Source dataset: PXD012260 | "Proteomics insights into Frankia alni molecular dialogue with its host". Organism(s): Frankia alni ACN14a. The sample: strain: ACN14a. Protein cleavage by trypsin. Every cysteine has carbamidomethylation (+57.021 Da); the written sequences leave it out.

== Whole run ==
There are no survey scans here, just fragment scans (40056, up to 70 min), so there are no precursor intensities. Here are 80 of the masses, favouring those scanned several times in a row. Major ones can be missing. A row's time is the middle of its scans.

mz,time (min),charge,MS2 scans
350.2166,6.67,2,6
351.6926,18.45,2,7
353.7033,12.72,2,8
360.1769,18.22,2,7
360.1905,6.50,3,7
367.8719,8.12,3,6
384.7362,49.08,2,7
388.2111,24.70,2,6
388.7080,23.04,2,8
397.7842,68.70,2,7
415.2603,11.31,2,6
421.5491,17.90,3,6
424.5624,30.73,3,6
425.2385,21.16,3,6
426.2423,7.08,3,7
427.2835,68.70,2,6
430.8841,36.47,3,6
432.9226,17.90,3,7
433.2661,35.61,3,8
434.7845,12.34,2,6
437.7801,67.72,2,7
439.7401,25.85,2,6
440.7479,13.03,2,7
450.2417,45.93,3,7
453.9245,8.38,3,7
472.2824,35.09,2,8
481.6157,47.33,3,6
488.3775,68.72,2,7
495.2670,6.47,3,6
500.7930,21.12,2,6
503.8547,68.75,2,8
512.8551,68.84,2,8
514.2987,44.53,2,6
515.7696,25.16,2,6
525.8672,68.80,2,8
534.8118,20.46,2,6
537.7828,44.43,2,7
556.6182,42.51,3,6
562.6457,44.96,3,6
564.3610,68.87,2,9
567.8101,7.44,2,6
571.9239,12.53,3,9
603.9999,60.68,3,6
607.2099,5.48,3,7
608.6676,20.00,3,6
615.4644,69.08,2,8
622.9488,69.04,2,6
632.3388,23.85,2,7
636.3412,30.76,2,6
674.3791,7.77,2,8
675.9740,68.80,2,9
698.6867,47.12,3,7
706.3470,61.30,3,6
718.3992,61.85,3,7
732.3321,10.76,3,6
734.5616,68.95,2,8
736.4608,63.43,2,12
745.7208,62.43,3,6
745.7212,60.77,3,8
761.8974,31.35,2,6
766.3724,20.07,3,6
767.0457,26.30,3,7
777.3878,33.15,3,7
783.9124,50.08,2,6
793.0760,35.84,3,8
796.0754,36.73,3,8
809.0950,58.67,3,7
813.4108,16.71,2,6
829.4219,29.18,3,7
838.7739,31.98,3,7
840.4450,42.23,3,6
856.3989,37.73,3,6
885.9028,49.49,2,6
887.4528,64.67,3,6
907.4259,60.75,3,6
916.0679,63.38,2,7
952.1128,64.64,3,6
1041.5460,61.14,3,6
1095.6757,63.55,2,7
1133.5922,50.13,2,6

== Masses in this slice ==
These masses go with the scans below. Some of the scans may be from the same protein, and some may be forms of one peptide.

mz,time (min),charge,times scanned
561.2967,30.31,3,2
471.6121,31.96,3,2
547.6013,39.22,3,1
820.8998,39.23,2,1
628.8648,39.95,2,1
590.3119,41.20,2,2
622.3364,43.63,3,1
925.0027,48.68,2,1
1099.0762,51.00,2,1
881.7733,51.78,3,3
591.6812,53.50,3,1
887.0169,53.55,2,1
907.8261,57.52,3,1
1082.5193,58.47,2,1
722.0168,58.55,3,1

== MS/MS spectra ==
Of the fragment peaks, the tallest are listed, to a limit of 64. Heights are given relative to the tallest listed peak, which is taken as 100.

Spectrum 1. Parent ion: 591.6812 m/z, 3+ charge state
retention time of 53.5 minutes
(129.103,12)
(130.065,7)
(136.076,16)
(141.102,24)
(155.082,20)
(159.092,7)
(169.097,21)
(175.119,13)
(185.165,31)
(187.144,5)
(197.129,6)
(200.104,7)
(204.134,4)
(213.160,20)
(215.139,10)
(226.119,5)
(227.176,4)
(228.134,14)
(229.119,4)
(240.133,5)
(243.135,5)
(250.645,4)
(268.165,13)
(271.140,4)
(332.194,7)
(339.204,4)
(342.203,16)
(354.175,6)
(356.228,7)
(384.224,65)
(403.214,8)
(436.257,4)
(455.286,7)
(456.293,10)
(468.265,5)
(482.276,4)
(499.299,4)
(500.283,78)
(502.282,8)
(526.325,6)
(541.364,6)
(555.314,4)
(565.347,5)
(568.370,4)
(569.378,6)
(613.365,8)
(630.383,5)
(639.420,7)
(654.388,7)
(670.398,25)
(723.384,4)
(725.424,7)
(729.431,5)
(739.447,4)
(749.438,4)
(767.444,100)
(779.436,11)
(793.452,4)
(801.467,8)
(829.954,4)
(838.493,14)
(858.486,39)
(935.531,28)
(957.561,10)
Best hit: LVELLAAGAPAPGLPAGGAK
Match confidence: 0.99
Alternative assignments: -
Source protein: Acetylornithine aminotransferase (argD, Q0RFA9)
Fragment annotation:
y9: 767.444
y6: 500.283
y9^2: 384.224
a2: 185.165
y11: 935.531
int AP-CO: 141.102
int AP: 169.097
b2: 213.160
int PG: 155.082
b3: 342.203
int PGL: 268.165
y1-H2O: 129.103
int EL-CO: 215.139
y7: 613.365
b4: 455.286
y4: 332.194
int AAG: 200.104
int PAGGA: 354.175
int APA: 240.133
y11^2: 468.265
int EL: 243.135
int GAP: 226.119
int APGL: 339.204
int LL: 227.176
int AAGA: 271.140
int VE: 229.119
b5: 568.370
int PAPGL: 436.257
y6^2: 250.645

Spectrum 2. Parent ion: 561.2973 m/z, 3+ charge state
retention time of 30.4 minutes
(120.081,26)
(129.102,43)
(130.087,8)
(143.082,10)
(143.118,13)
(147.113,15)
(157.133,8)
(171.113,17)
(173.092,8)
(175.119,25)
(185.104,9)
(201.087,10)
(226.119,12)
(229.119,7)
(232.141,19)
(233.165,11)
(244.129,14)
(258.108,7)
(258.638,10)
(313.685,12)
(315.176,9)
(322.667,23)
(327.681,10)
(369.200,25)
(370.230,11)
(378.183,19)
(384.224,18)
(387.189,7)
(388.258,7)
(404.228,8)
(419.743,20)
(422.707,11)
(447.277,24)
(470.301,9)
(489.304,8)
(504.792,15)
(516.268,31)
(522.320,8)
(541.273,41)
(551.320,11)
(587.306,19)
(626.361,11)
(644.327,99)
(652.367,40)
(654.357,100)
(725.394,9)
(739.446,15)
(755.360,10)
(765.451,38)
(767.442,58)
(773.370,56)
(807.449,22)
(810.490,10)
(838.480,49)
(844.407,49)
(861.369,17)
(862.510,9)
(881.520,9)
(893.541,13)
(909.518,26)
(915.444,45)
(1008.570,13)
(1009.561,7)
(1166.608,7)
Best hit: TGRPEIIAAEGAFHGR
Match confidence: 0.99
Alternative assignments: -
Source protein: Acetylornithine aminotransferase (argD, Q0RFA9)
Fragment annotation:
b6: 654.357
y6: 644.327
b7: 767.442
y7: 773.370
b8: 838.480
y8: 844.407
y9: 915.444
b5: 541.273
y4: 516.268
b9: 909.518
F immonium: 120.081
y3: 369.200
y1: 175.119
y6^2: 322.667
b8^2: 419.743
y2: 232.141
y7-H2O^2: 378.183
y5: 587.306
b7^2: 384.224
a7: 739.446
a6: 626.361
y8^2: 422.707
a8: 810.490
b6^2: 327.681
y7-H2O: 755.360
int AA: 143.082
int AE: 201.087
y4^2: 258.638
y3^2: 185.104
a9: 881.520
b3: 315.176
int AE-CO: 173.092
int AEG: 258.108
b12: 1166.608
y7^2: 387.189
Likely interfering peptide: IDKLTYAGLK (2+), giving y1 147.113, b2 229.119, y4 388.258, b4 470.301, y5 551.320, y6 652.367, y7 765.451, y8 893.541, y9 1008.570

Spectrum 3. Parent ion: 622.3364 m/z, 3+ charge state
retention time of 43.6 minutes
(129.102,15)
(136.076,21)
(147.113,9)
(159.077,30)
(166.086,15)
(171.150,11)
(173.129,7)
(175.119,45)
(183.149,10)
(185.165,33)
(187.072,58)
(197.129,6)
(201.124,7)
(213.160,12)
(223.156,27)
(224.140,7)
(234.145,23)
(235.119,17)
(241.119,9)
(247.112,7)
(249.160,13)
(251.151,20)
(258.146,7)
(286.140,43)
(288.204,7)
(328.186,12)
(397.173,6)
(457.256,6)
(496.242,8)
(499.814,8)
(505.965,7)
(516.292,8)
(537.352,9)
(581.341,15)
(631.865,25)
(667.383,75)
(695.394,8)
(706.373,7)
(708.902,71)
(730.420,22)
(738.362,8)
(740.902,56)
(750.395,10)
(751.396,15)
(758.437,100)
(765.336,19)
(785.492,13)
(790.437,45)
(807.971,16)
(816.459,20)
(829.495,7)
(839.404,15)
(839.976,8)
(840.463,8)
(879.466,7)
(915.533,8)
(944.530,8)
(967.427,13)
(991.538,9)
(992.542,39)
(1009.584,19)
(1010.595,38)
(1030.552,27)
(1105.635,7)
Best hit: DAVVM[Oxidation]ATYGRPTISLVR
Match confidence: 0.99
Alternative assignments: -
Source protein: Acetylornithine aminotransferase (argD, Q0RFA9)
Fragment annotation:
y14-CH4SO^2: 758.437
y12^2: 667.383
y13-CH4SO^2: 708.902
b2: 187.072
y13^2: 740.902
y14^2: 790.437
y1: 175.119
b3: 286.140
a2: 159.077
y11^2: 631.865
Y immonium: 136.076
y15-CH4SO^2: 807.971
y10^2: 581.341
y7: 785.492
y9^2: 499.814
y15^2: 839.976
a3: 258.146
Likely interfering peptide: RPALVPLFDSK (2+), giving y1 147.113, y2 234.145, y4 496.242, b5 537.352, y6 706.373, b9 1009.584

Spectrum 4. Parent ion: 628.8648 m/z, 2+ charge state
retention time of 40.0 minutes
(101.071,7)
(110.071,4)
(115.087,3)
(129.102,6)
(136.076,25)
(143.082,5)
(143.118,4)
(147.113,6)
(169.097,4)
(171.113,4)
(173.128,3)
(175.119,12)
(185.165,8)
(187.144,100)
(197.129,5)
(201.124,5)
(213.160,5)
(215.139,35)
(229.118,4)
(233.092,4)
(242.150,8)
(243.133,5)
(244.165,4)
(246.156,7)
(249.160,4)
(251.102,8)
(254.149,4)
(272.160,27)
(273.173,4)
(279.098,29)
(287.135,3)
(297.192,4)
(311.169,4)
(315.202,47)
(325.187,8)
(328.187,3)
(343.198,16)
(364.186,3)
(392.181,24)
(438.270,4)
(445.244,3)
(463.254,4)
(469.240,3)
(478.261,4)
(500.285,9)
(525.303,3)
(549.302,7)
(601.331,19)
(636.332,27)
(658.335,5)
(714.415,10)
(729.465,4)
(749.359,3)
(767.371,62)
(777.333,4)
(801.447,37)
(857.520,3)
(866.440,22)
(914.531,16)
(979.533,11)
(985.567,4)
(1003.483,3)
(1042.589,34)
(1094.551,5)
Best hit: TLGALSITGQPAK
Match confidence: 0.99
Alternative assignments: -
Source protein: Acetylornithine aminotransferase (argD, Q0RFA9)
Fragment annotation:
a2: 187.144
y3: 315.202
y8: 801.447
b2: 215.139
y11: 1042.589
b3: 272.160
y6: 601.331
y9: 914.531
b4: 343.198
y7: 714.415
y5: 500.285
b4-H2O: 325.187
int LGA: 242.150
Q immonium: 101.071
y1-H2O: 129.102
y1: 147.113
y2-NH3: 201.124
b2-H2O: 197.129
b3-H2O: 254.149
y3-H2O: 297.192
y10: 985.567
int LG-CO: 143.118
int LG: 171.113
int PA: 169.097
a3: 244.165
b5-H2O: 438.270
b6-H2O: 525.303
int TGQ: 287.135
Likely interfering peptide: YDLVMSATTTR (2+), giving y1 175.119, b2 279.098, b3 392.181, y4 478.261, y5 549.302, y6 636.332, y7 767.371, y8 866.440, y10 1094.551

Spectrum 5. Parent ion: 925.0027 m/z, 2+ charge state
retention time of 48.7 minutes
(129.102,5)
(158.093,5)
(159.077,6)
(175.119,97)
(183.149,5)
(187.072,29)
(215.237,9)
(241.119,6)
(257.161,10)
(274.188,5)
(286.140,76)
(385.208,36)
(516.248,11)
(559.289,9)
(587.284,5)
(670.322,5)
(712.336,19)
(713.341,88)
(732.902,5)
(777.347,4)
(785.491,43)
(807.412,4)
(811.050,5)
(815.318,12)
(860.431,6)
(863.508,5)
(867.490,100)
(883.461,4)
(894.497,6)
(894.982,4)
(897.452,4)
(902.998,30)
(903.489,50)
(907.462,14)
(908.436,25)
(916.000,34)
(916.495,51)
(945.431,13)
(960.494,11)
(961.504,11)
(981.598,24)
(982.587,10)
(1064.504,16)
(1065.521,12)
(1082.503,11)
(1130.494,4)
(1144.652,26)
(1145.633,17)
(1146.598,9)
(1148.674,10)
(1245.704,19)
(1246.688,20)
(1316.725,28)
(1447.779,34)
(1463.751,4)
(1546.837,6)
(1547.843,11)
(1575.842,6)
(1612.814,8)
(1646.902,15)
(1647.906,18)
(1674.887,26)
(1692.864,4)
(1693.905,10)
Relative to scan 3, the neutral mass is about 16.00 Da lighter. The peaks in common include scan 3's b2, b3, y1 and y7. Moved by the same mass, divided by the ion's charge: that scan's y13^2 to 732.902.
Best hit: DAVVMATYGRPTISLVR
Match confidence: 0.99
Alternative assignments: -
Source protein: Acetylornithine aminotransferase (argD, Q0RFA9)
Fragment annotation:
y16^2: 867.490
y1: 175.119
b3: 286.140
parent-NH3^2: 916.495
y7: 785.491
b4: 385.208
y13-NH3: 1447.779
parent-H2O^2: 916.000
b2: 187.072
y12-NH3: 1316.725
b16: 1674.887
y10-NH3: 1144.652
y11-NH3: 1245.704
a16 13C: 1647.906
a16: 1646.902
b5: 516.248
y2-NH3: 257.161
a6: 559.289
y14-NH3: 1546.837
a2: 159.077
y13^2: 732.902
y2: 274.188
b7-H2O: 670.322
b6: 587.284
y1-NH3: 158.093

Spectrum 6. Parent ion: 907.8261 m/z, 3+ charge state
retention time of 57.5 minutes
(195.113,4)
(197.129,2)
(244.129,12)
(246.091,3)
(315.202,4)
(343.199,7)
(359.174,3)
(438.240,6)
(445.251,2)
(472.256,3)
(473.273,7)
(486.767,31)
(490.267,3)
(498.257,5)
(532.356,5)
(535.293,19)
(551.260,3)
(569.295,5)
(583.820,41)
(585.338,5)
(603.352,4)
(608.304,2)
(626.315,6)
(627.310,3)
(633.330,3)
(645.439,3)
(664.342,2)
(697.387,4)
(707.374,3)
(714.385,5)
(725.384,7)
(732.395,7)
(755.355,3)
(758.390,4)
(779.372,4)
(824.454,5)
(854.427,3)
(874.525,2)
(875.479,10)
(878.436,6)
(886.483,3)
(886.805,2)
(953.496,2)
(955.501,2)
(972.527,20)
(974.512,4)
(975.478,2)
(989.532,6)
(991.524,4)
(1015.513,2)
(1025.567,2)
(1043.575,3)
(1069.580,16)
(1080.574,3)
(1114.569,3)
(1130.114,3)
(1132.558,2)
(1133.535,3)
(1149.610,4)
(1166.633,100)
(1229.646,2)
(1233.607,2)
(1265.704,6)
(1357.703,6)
Best hit: TAAVFLEPTLGEAGVVPPPPGYLAQAR
Match confidence: 0.99
Alternative assignments: -
Source protein: Acetylornithine aminotransferase (argD, Q0RFA9)
Fragment annotation:
y11: 1166.633
y11^2: 583.820
y9^2: 486.767
y9: 972.527
y10^2: 535.293
y10: 1069.580
b3: 244.129
y8: 875.479
b7: 732.395
b4: 343.199
y12: 1265.704
y8^2: 438.240
b14: 1357.703
int PTLGE: 498.257
b6-H2O: 585.338
b7-H2O: 714.385
int PTLGEA: 569.295
b6: 603.352
a4: 315.202
y11-NH3: 1149.610
int PP: 195.113
b5: 490.267
b5-H2O: 472.256
b10: 1043.575
y9-NH3: 955.501
b10-H2O: 1025.567
b12: 1229.646
y4: 445.251
int VP: 197.129

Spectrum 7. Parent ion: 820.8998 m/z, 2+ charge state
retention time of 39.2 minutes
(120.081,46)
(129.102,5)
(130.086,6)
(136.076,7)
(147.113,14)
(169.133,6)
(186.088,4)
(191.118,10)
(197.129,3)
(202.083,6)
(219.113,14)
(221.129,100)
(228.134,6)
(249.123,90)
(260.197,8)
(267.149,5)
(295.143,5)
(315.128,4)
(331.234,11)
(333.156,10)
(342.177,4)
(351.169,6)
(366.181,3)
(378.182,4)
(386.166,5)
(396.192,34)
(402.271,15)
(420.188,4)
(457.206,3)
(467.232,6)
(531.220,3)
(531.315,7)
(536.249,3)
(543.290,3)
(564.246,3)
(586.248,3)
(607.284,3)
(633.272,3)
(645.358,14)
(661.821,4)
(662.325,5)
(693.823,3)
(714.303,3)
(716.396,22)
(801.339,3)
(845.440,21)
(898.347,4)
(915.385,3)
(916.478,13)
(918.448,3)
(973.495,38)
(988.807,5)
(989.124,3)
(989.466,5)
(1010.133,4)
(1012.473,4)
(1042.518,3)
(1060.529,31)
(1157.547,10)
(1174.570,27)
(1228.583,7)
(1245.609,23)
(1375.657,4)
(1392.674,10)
Best hit: TFFANSGAEANEAAIK
Match confidence: 0.99
Alternative assignments: -
Source protein: Acetylornithine aminotransferase (argD, Q0RFA9)
Fragment annotation:
a2: 221.129
b2: 249.123
F immonium: 120.081
y10: 973.495
b3: 396.192
y11: 1060.529
y12: 1174.570
y13: 1245.609
y7: 716.396
y8: 845.440
y4: 402.271
y1: 147.113
y6: 645.358
int FA: 219.113
y9: 916.478
y3: 331.234
y12-NH3: 1157.547
y14: 1392.674
int FA-CO: 191.118
int FAN: 333.156
y2: 260.197
y5: 531.315
y13-NH3: 1228.583
b4: 467.232
int NS: 202.083
y1-NH3: 130.086
int FF: 295.143
int FF-CO: 267.149
y1-H2O: 129.102
int AEAN: 386.166
int EAN: 315.128
int FANS: 420.188
int AN: 186.088
b3-H2O: 378.182
y14-NH3: 1375.657
int FFA: 366.181
y11-H2O: 1042.518
b5-NH3: 564.246

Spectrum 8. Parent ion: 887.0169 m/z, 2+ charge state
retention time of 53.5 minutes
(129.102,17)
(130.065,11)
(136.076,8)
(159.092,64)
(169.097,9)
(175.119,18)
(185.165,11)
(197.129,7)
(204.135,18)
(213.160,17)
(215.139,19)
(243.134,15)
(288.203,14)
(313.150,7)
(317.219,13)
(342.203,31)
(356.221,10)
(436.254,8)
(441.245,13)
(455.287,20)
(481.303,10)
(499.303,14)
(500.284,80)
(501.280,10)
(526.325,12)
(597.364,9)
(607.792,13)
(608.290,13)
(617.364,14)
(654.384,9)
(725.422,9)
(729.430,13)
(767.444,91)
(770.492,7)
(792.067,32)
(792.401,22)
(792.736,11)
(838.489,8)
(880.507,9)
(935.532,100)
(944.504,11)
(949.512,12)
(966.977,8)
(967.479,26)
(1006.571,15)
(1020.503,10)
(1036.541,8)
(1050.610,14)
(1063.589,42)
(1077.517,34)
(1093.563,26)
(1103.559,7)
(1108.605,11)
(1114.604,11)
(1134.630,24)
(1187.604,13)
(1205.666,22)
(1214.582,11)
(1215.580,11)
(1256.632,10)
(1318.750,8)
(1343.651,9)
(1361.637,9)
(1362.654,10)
The same neutral mass as scan 1, at another charge and at about the same time. Recurring here: scan 1's b2, b3, b4, y6, y9 and y11.
Best hit: LVELLAAGAPAPGLPAGGAK
Match confidence: 0.99
Alternative assignments: -
Source protein: Acetylornithine aminotransferase (argD, Q0RFA9)
Fragment annotation:
y11: 935.532
y9: 767.444
y6: 500.284
y13: 1063.589
b3: 342.203
y14: 1134.630
y15: 1205.666
b4: 455.287
y1-H2O: 129.102
b2: 213.160
y12: 1006.571
a2: 185.165
int ELL: 356.221
int PAPGL: 436.254
y16: 1318.750

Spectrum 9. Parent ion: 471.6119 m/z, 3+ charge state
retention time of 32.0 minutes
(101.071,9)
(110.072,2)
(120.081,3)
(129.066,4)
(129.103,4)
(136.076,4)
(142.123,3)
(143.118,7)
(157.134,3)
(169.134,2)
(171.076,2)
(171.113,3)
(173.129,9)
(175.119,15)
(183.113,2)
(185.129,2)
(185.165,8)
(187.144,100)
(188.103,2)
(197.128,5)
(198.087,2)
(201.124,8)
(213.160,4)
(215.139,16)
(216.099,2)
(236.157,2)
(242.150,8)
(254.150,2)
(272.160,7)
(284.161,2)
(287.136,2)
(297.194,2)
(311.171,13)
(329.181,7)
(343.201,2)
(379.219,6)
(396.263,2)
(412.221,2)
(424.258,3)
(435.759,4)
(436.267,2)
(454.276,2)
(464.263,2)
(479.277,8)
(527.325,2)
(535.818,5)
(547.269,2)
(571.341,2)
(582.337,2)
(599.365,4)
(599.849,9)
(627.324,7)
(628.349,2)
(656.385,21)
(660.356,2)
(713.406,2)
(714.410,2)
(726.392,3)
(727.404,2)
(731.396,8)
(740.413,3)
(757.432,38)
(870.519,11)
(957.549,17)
Against scan 4, the neutral mass is about 156.10 Da heavier. The peaks in common include scan 4's b2, b3 and b4. Moved by the same mass: scan 4's y5 to 656.385 (y6 here), y7 to 870.519 (y8 here), y8 to 957.549 (y9 here).
Best hit: TLGALSITGQPAKR
Match confidence: 0.99
Alternative assignments: -
Source protein: Acetylornithine aminotransferase (argD, Q0RFA9)
Fragment annotation:
a2: 187.144
y6: 656.385
y9: 957.549
b2: 215.139
y1: 175.119
y8: 870.519
Q immonium: 101.071
int LS-CO: 173.129
y12^2: 599.849
y9^2: 479.277
int LGA: 242.150
int LS: 201.124
int GALS: 329.181
b3: 272.160
int LG-CO: 143.118
y7^2: 379.219
y10^2: 535.818
b2-H2O: 197.128
y8^2: 435.759
int GA: 129.066
y5: 599.365
int AL-CO: 157.134
int LG: 171.113
y7-NH3: 740.413
y4-NH3: 454.276
int AL: 185.129
y4^2: 236.157
int PAK: 297.194
int LS-H2O: 183.113
b4: 343.201
b3-H2O: 254.150
y5-NH3: 582.337
int TGQ: 287.136
y11^2: 571.341

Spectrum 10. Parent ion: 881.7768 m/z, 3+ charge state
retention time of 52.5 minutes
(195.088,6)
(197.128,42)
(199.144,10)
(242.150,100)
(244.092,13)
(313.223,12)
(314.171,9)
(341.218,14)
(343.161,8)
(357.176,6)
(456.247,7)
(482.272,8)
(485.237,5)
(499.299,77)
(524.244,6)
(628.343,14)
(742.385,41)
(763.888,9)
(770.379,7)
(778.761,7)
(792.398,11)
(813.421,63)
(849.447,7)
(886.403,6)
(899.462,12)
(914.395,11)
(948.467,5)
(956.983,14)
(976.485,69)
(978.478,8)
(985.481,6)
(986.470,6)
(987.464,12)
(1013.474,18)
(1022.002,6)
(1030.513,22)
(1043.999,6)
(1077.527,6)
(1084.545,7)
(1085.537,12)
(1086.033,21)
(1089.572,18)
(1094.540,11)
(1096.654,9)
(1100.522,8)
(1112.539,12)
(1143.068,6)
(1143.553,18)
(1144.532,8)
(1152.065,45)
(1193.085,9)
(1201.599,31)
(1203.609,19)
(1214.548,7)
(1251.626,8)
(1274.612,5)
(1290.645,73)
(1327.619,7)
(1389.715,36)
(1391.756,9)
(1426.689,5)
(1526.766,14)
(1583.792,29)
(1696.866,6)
Best hit: AAVVDQFDTLGHVSNLYANEPQVR
Match confidence: 0.99
Alternative assignments: -
Source protein: Acetylornithine aminotransferase (argD, Q0RFA9)
Fragment annotation:
b3: 242.150
y4: 499.299
y11: 1290.645
y8: 976.485
y7: 813.421
y20^2: 1152.065
y6: 742.385
y12: 1389.715
y21^2: 1201.599
y14: 1583.792
y18^2: 1030.513
y19-NH3^2: 1086.033
y10: 1203.609
y20-NH3^2: 1143.553
y9: 1089.572
y5: 628.343
b4: 341.218
y13: 1526.766
y17^2: 956.983
int DQ: 244.092
y16^2: 899.462
a4: 313.223
y19-H2O^2: 1085.537
b21-H2O^2: 1112.539
y14^2: 792.398
y19^2: 1094.540
int VV: 199.144
y13^2: 763.888
y21-NH3^2: 1193.085
int VVD: 314.171
int VDQ: 343.161
b11-NH3: 1100.522
y4-NH3: 482.272
b5: 456.247
int GH: 195.088
y18-NH3^2: 1022.002
y15: 1696.866
y17-NH3^2: 948.467

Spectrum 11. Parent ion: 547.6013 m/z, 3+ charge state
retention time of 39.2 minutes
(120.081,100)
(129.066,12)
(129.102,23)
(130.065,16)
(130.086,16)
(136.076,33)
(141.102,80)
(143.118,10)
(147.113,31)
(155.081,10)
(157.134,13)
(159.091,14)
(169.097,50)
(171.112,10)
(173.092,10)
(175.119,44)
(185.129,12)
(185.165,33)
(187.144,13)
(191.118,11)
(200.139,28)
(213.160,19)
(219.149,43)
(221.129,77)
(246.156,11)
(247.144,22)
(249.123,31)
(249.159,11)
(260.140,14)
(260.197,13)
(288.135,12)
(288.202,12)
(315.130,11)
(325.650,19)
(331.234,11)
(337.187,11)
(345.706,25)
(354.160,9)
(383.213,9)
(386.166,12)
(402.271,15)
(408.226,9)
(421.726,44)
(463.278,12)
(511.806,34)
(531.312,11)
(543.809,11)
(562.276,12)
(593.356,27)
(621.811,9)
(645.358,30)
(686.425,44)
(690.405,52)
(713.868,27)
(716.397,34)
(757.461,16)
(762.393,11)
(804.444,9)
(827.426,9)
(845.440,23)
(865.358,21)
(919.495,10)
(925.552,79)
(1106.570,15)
Same neutral mass as scan 7, in a different charge state and at about the same time. Shared peaks include that scan's y1, y2, y3, y4, y5, y6, y7 and y8.
Best hit: TFFANSGAEANEAAIK
Match confidence: 0.99
Alternative assignments: -
Source protein: Acetylornithine aminotransferase (argD, Q0RFA9)
Fragment annotation:
F immonium: 120.081
a2: 221.129
y7: 716.397
b2: 249.123
y1: 147.113
y6: 645.358
y8: 845.440
y1-H2O: 129.102
y1-NH3: 130.086
y4: 402.271
y2: 260.197
int AEAN: 386.166
y3: 331.234
int EAN: 315.130
y5: 531.312
y8-H2O: 827.426

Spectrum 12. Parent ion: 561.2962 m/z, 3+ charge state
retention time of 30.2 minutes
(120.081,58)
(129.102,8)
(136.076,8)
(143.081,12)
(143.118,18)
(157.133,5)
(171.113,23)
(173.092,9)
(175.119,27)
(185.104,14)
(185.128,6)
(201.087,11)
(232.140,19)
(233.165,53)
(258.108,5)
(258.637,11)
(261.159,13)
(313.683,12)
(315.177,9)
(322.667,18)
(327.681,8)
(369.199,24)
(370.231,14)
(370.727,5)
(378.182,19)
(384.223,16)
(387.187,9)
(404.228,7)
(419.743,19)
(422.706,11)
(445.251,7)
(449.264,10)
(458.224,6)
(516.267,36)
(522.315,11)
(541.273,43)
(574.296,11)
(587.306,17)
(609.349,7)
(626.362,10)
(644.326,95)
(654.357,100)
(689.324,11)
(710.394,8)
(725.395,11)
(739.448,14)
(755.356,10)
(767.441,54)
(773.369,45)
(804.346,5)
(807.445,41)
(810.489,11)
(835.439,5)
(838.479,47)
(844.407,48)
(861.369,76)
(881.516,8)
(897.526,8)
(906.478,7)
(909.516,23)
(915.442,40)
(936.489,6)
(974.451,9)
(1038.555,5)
Same precursor as scan 2 and at about the same time. Shared peaks include scan 2's y5, y6, y6^2, y7, y7^2, y8, y8^2 and y9.
Best hit: TGRPEIIAAEGAFHGR
Match confidence: 0.99
Alternative assignments: -
Source protein: Acetylornithine aminotransferase (argD, Q0RFA9)
Fragment annotation:
b6: 654.357
y6: 644.326
F immonium: 120.081
b7: 767.441
y8: 844.407
b8: 838.479
y7: 773.369
b5: 541.273
y9: 915.442
y4: 516.267
y1: 175.119
y3: 369.199
b9: 909.516
y7-H2O^2: 378.182
b8^2: 419.743
y2: 232.140
y6^2: 322.667
y5: 587.306
b7^2: 384.223
a7: 739.448
y3^2: 185.104
int AA: 143.081
int AE: 201.087
y8^2: 422.706
y4^2: 258.637
y7-H2O: 755.356
a6: 626.362
int AE-CO: 173.092
y7^2: 387.187
b3: 315.177
b6^2: 327.681
a9: 881.516
y9^2: 458.224
int IA: 185.128
b10: 1038.555
int AEG: 258.108
int IA-CO: 157.133
Likely interfering peptide: FLGDDEGNVR (2+), giving b2 261.159, y4 445.251, y5 574.296, y6 689.324, y7 804.346, y8 861.369, y9 974.451

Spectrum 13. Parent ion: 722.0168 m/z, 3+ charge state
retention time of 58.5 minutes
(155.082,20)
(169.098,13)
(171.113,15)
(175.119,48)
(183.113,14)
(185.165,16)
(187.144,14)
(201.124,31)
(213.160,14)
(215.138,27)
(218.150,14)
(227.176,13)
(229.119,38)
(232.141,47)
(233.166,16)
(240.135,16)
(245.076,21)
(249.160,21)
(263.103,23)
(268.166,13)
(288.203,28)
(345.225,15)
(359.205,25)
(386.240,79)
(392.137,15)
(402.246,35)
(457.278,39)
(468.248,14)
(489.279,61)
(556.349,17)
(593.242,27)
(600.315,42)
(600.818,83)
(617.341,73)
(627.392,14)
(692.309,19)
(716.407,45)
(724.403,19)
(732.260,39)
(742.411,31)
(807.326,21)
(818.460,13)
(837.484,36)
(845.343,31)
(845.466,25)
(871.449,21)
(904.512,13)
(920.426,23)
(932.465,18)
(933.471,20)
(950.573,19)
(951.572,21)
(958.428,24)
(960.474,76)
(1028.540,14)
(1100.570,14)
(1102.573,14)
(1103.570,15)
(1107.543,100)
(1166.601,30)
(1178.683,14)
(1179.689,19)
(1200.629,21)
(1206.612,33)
Best hit: AACDDAGALLVFDEVQSGIGR
Match confidence: 0.99
Alternative assignments: -
Source protein: Acetylornithine aminotransferase (argD, Q0RFA9)
Fragment annotation:
y10: 1107.543
y9: 960.474
y6: 617.341
y5: 489.279
y1: 175.119
y2: 232.141
y7: 716.407
y6-NH3: 600.315
b8: 732.260
y4: 402.246
y11: 1206.612
b9: 845.343
b10: 958.428
y3: 345.225

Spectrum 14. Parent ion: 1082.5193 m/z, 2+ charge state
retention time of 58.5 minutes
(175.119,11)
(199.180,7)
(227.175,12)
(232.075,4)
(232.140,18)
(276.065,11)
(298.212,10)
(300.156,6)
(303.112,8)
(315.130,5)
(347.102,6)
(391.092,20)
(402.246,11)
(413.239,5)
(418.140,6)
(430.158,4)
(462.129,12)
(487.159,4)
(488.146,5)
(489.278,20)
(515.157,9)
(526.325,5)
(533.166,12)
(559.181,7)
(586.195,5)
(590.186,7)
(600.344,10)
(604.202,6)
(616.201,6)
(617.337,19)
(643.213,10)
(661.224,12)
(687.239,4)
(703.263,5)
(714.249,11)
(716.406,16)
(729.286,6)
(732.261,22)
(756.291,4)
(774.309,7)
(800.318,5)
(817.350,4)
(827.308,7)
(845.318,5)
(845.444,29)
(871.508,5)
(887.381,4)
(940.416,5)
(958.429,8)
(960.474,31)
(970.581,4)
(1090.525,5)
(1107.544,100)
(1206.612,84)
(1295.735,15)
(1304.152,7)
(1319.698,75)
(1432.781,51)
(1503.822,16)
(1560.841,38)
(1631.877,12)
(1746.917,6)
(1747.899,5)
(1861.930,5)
Same neutral mass as scan 13, at another charge and at about the same time. Shared peaks include scan 13's y2, y4, y5, y6, y7, y9, y10 and y11.
Best hit: AACDDAGALLVFDEVQSGIGR
Match confidence: 0.99
Alternative assignments: -
Source protein: Acetylornithine aminotransferase (argD, Q0RFA9)
Fragment annotation:
y10: 1107.544
y11: 1206.612
y12: 1319.698
y13: 1432.781
y15: 1560.841
y9: 960.474
y8: 845.444
b8: 732.261
y5: 489.278
int CDD: 391.092
y6: 617.337
y2: 232.140
y7: 716.406
y14: 1503.822
int LL: 227.175
b7: 661.224
int ACDD: 462.129
y16: 1631.877
b5: 533.166
b8-H2O: 714.249
y1: 175.119
y4: 402.246
int CD: 276.065
int ALL: 298.212
b7-H2O: 643.213
b5-H2O: 515.157
b10: 958.429
b3: 303.112
int LL-CO: 199.180
b4: 418.140
y17: 1746.917
int ACD: 347.102
b6: 604.202
b6-H2O: 586.195
int DAGA: 315.130
b10-H2O: 940.416
y18: 1861.930
y10-NH3: 1090.525
int AC: 232.075

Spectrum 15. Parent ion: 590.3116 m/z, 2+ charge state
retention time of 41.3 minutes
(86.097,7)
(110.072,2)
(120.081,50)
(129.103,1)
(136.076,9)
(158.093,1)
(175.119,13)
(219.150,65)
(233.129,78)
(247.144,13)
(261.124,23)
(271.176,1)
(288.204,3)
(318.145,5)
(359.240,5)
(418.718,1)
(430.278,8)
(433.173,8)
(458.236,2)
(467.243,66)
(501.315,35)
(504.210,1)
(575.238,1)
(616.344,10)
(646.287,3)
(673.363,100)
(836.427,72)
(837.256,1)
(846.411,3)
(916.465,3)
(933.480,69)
Best hit: FVPYGDAAALR
Match confidence: 0.99
Alternative assignments: -
Source protein: Acetylornithine aminotransferase (argD, Q0RFA9)
Fragment annotation:
y7: 673.363
int PY-CO: 233.129
y8: 836.427
y9: 933.480
y9^2: 467.243
a2: 219.150
F immonium: 120.081
y5: 501.315
int PY: 261.124
y1: 175.119
b2: 247.144
y6: 616.344
Y immonium: 136.076
int PYGD: 433.173
y4: 430.278
L/I immonium: 86.097
int PYG: 318.145
y3: 359.240
y2: 288.204
y9-H2O^2: 458.236
y1-NH3: 158.093
int PYGDA: 504.210
y8^2: 418.718
y2-NH3: 271.176

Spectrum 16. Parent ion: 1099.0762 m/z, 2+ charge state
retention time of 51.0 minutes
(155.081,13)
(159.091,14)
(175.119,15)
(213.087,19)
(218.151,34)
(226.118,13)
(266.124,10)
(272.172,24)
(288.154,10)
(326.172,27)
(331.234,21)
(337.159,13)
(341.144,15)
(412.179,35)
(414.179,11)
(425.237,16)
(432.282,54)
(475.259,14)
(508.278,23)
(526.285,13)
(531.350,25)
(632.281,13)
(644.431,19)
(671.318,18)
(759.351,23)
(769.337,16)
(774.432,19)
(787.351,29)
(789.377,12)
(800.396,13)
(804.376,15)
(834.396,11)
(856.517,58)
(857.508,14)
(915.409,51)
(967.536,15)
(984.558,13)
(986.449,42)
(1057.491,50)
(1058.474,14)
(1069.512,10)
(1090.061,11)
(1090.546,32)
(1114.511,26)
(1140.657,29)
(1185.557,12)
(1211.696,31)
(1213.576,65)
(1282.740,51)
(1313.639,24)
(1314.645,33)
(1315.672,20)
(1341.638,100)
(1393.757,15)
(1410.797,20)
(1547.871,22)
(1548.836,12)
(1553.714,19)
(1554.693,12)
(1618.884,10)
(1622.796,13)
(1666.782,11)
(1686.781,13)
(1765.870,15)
Best hit: TGSWFAHQAAGVQPDIVTLAK
Match confidence: 0.99
Alternative assignments: -
Source protein: Acetylornithine aminotransferase (argD, Q0RFA9)
Fragment annotation:
b13: 1341.638
b12: 1213.576
y8: 856.517
y4: 432.282
b8: 915.409
y13: 1282.740
b10: 1057.491
b9: 986.449
y2: 218.151
a13 13C: 1314.645
parent-NH3^2: 1090.546
y12: 1211.696
y11: 1140.657
b7: 787.351
int PDI: 326.172
b11: 1114.511
y5: 531.350
a13: 1313.639
y15: 1547.871
y3: 331.234
y14: 1410.797
b15: 1553.714
y15^2: 774.432
y6: 644.431
int PD: 213.087
b13^2: 671.318
b7-H2O: 769.337
int PDIV: 425.237
int QPD: 341.144
y9-NH3: 967.536
y14-NH3: 1393.757
b17: 1765.870
W immonium: 159.091
b6-H2O: 632.281
y9: 984.558
int AHQ: 337.159
int PDIVT: 526.285
int QP: 226.118
parent-H2O^2: 1090.061
b16: 1666.782
b4-H2O: 414.179
int HQ: 266.124
y16: 1618.884

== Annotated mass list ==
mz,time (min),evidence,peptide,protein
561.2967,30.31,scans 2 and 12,TGRPEIIAAEGAFHGR,argD
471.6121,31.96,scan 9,TLGALSITGQPAKR,argD
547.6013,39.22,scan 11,TFFANSGAEANEAAIK,argD
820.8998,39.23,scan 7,TFFANSGAEANEAAIK,argD
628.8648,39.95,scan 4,TLGALSITGQPAK,argD
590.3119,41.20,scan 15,FVPYGDAAALR,argD
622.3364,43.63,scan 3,DAVVM[Oxidation]ATYGRPTISLVR,argD
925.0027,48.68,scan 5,DAVVMATYGRPTISLVR,argD
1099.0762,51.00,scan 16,TGSWFAHQAAGVQPDIVTLAK,argD
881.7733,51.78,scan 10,AAVVDQFDTLGHVSNLYANEPQVR,argD
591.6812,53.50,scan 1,LVELLAAGAPAPGLPAGGAK,argD
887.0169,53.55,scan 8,LVELLAAGAPAPGLPAGGAK,argD
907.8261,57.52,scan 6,TAAVFLEPTLGEAGVVPPPPGYLAQAR,argD
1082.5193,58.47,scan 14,AACDDAGALLVFDEVQSGIGR,argD
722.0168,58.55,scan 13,AACDDAGALLVFDEVQSGIGR,argD

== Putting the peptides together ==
- Scans 1, 2, 3, 4, 5, 6, 7, 8, 9, 10, 11, 12, 13, 14, 15 and 16: 11 peptides of Acetylornithine aminotransferase (argD, Q0RFA9). These scans cover residues 10-26, 61-84, 89-124, 129-158, 170-180 and 187-255 of its 413 residues.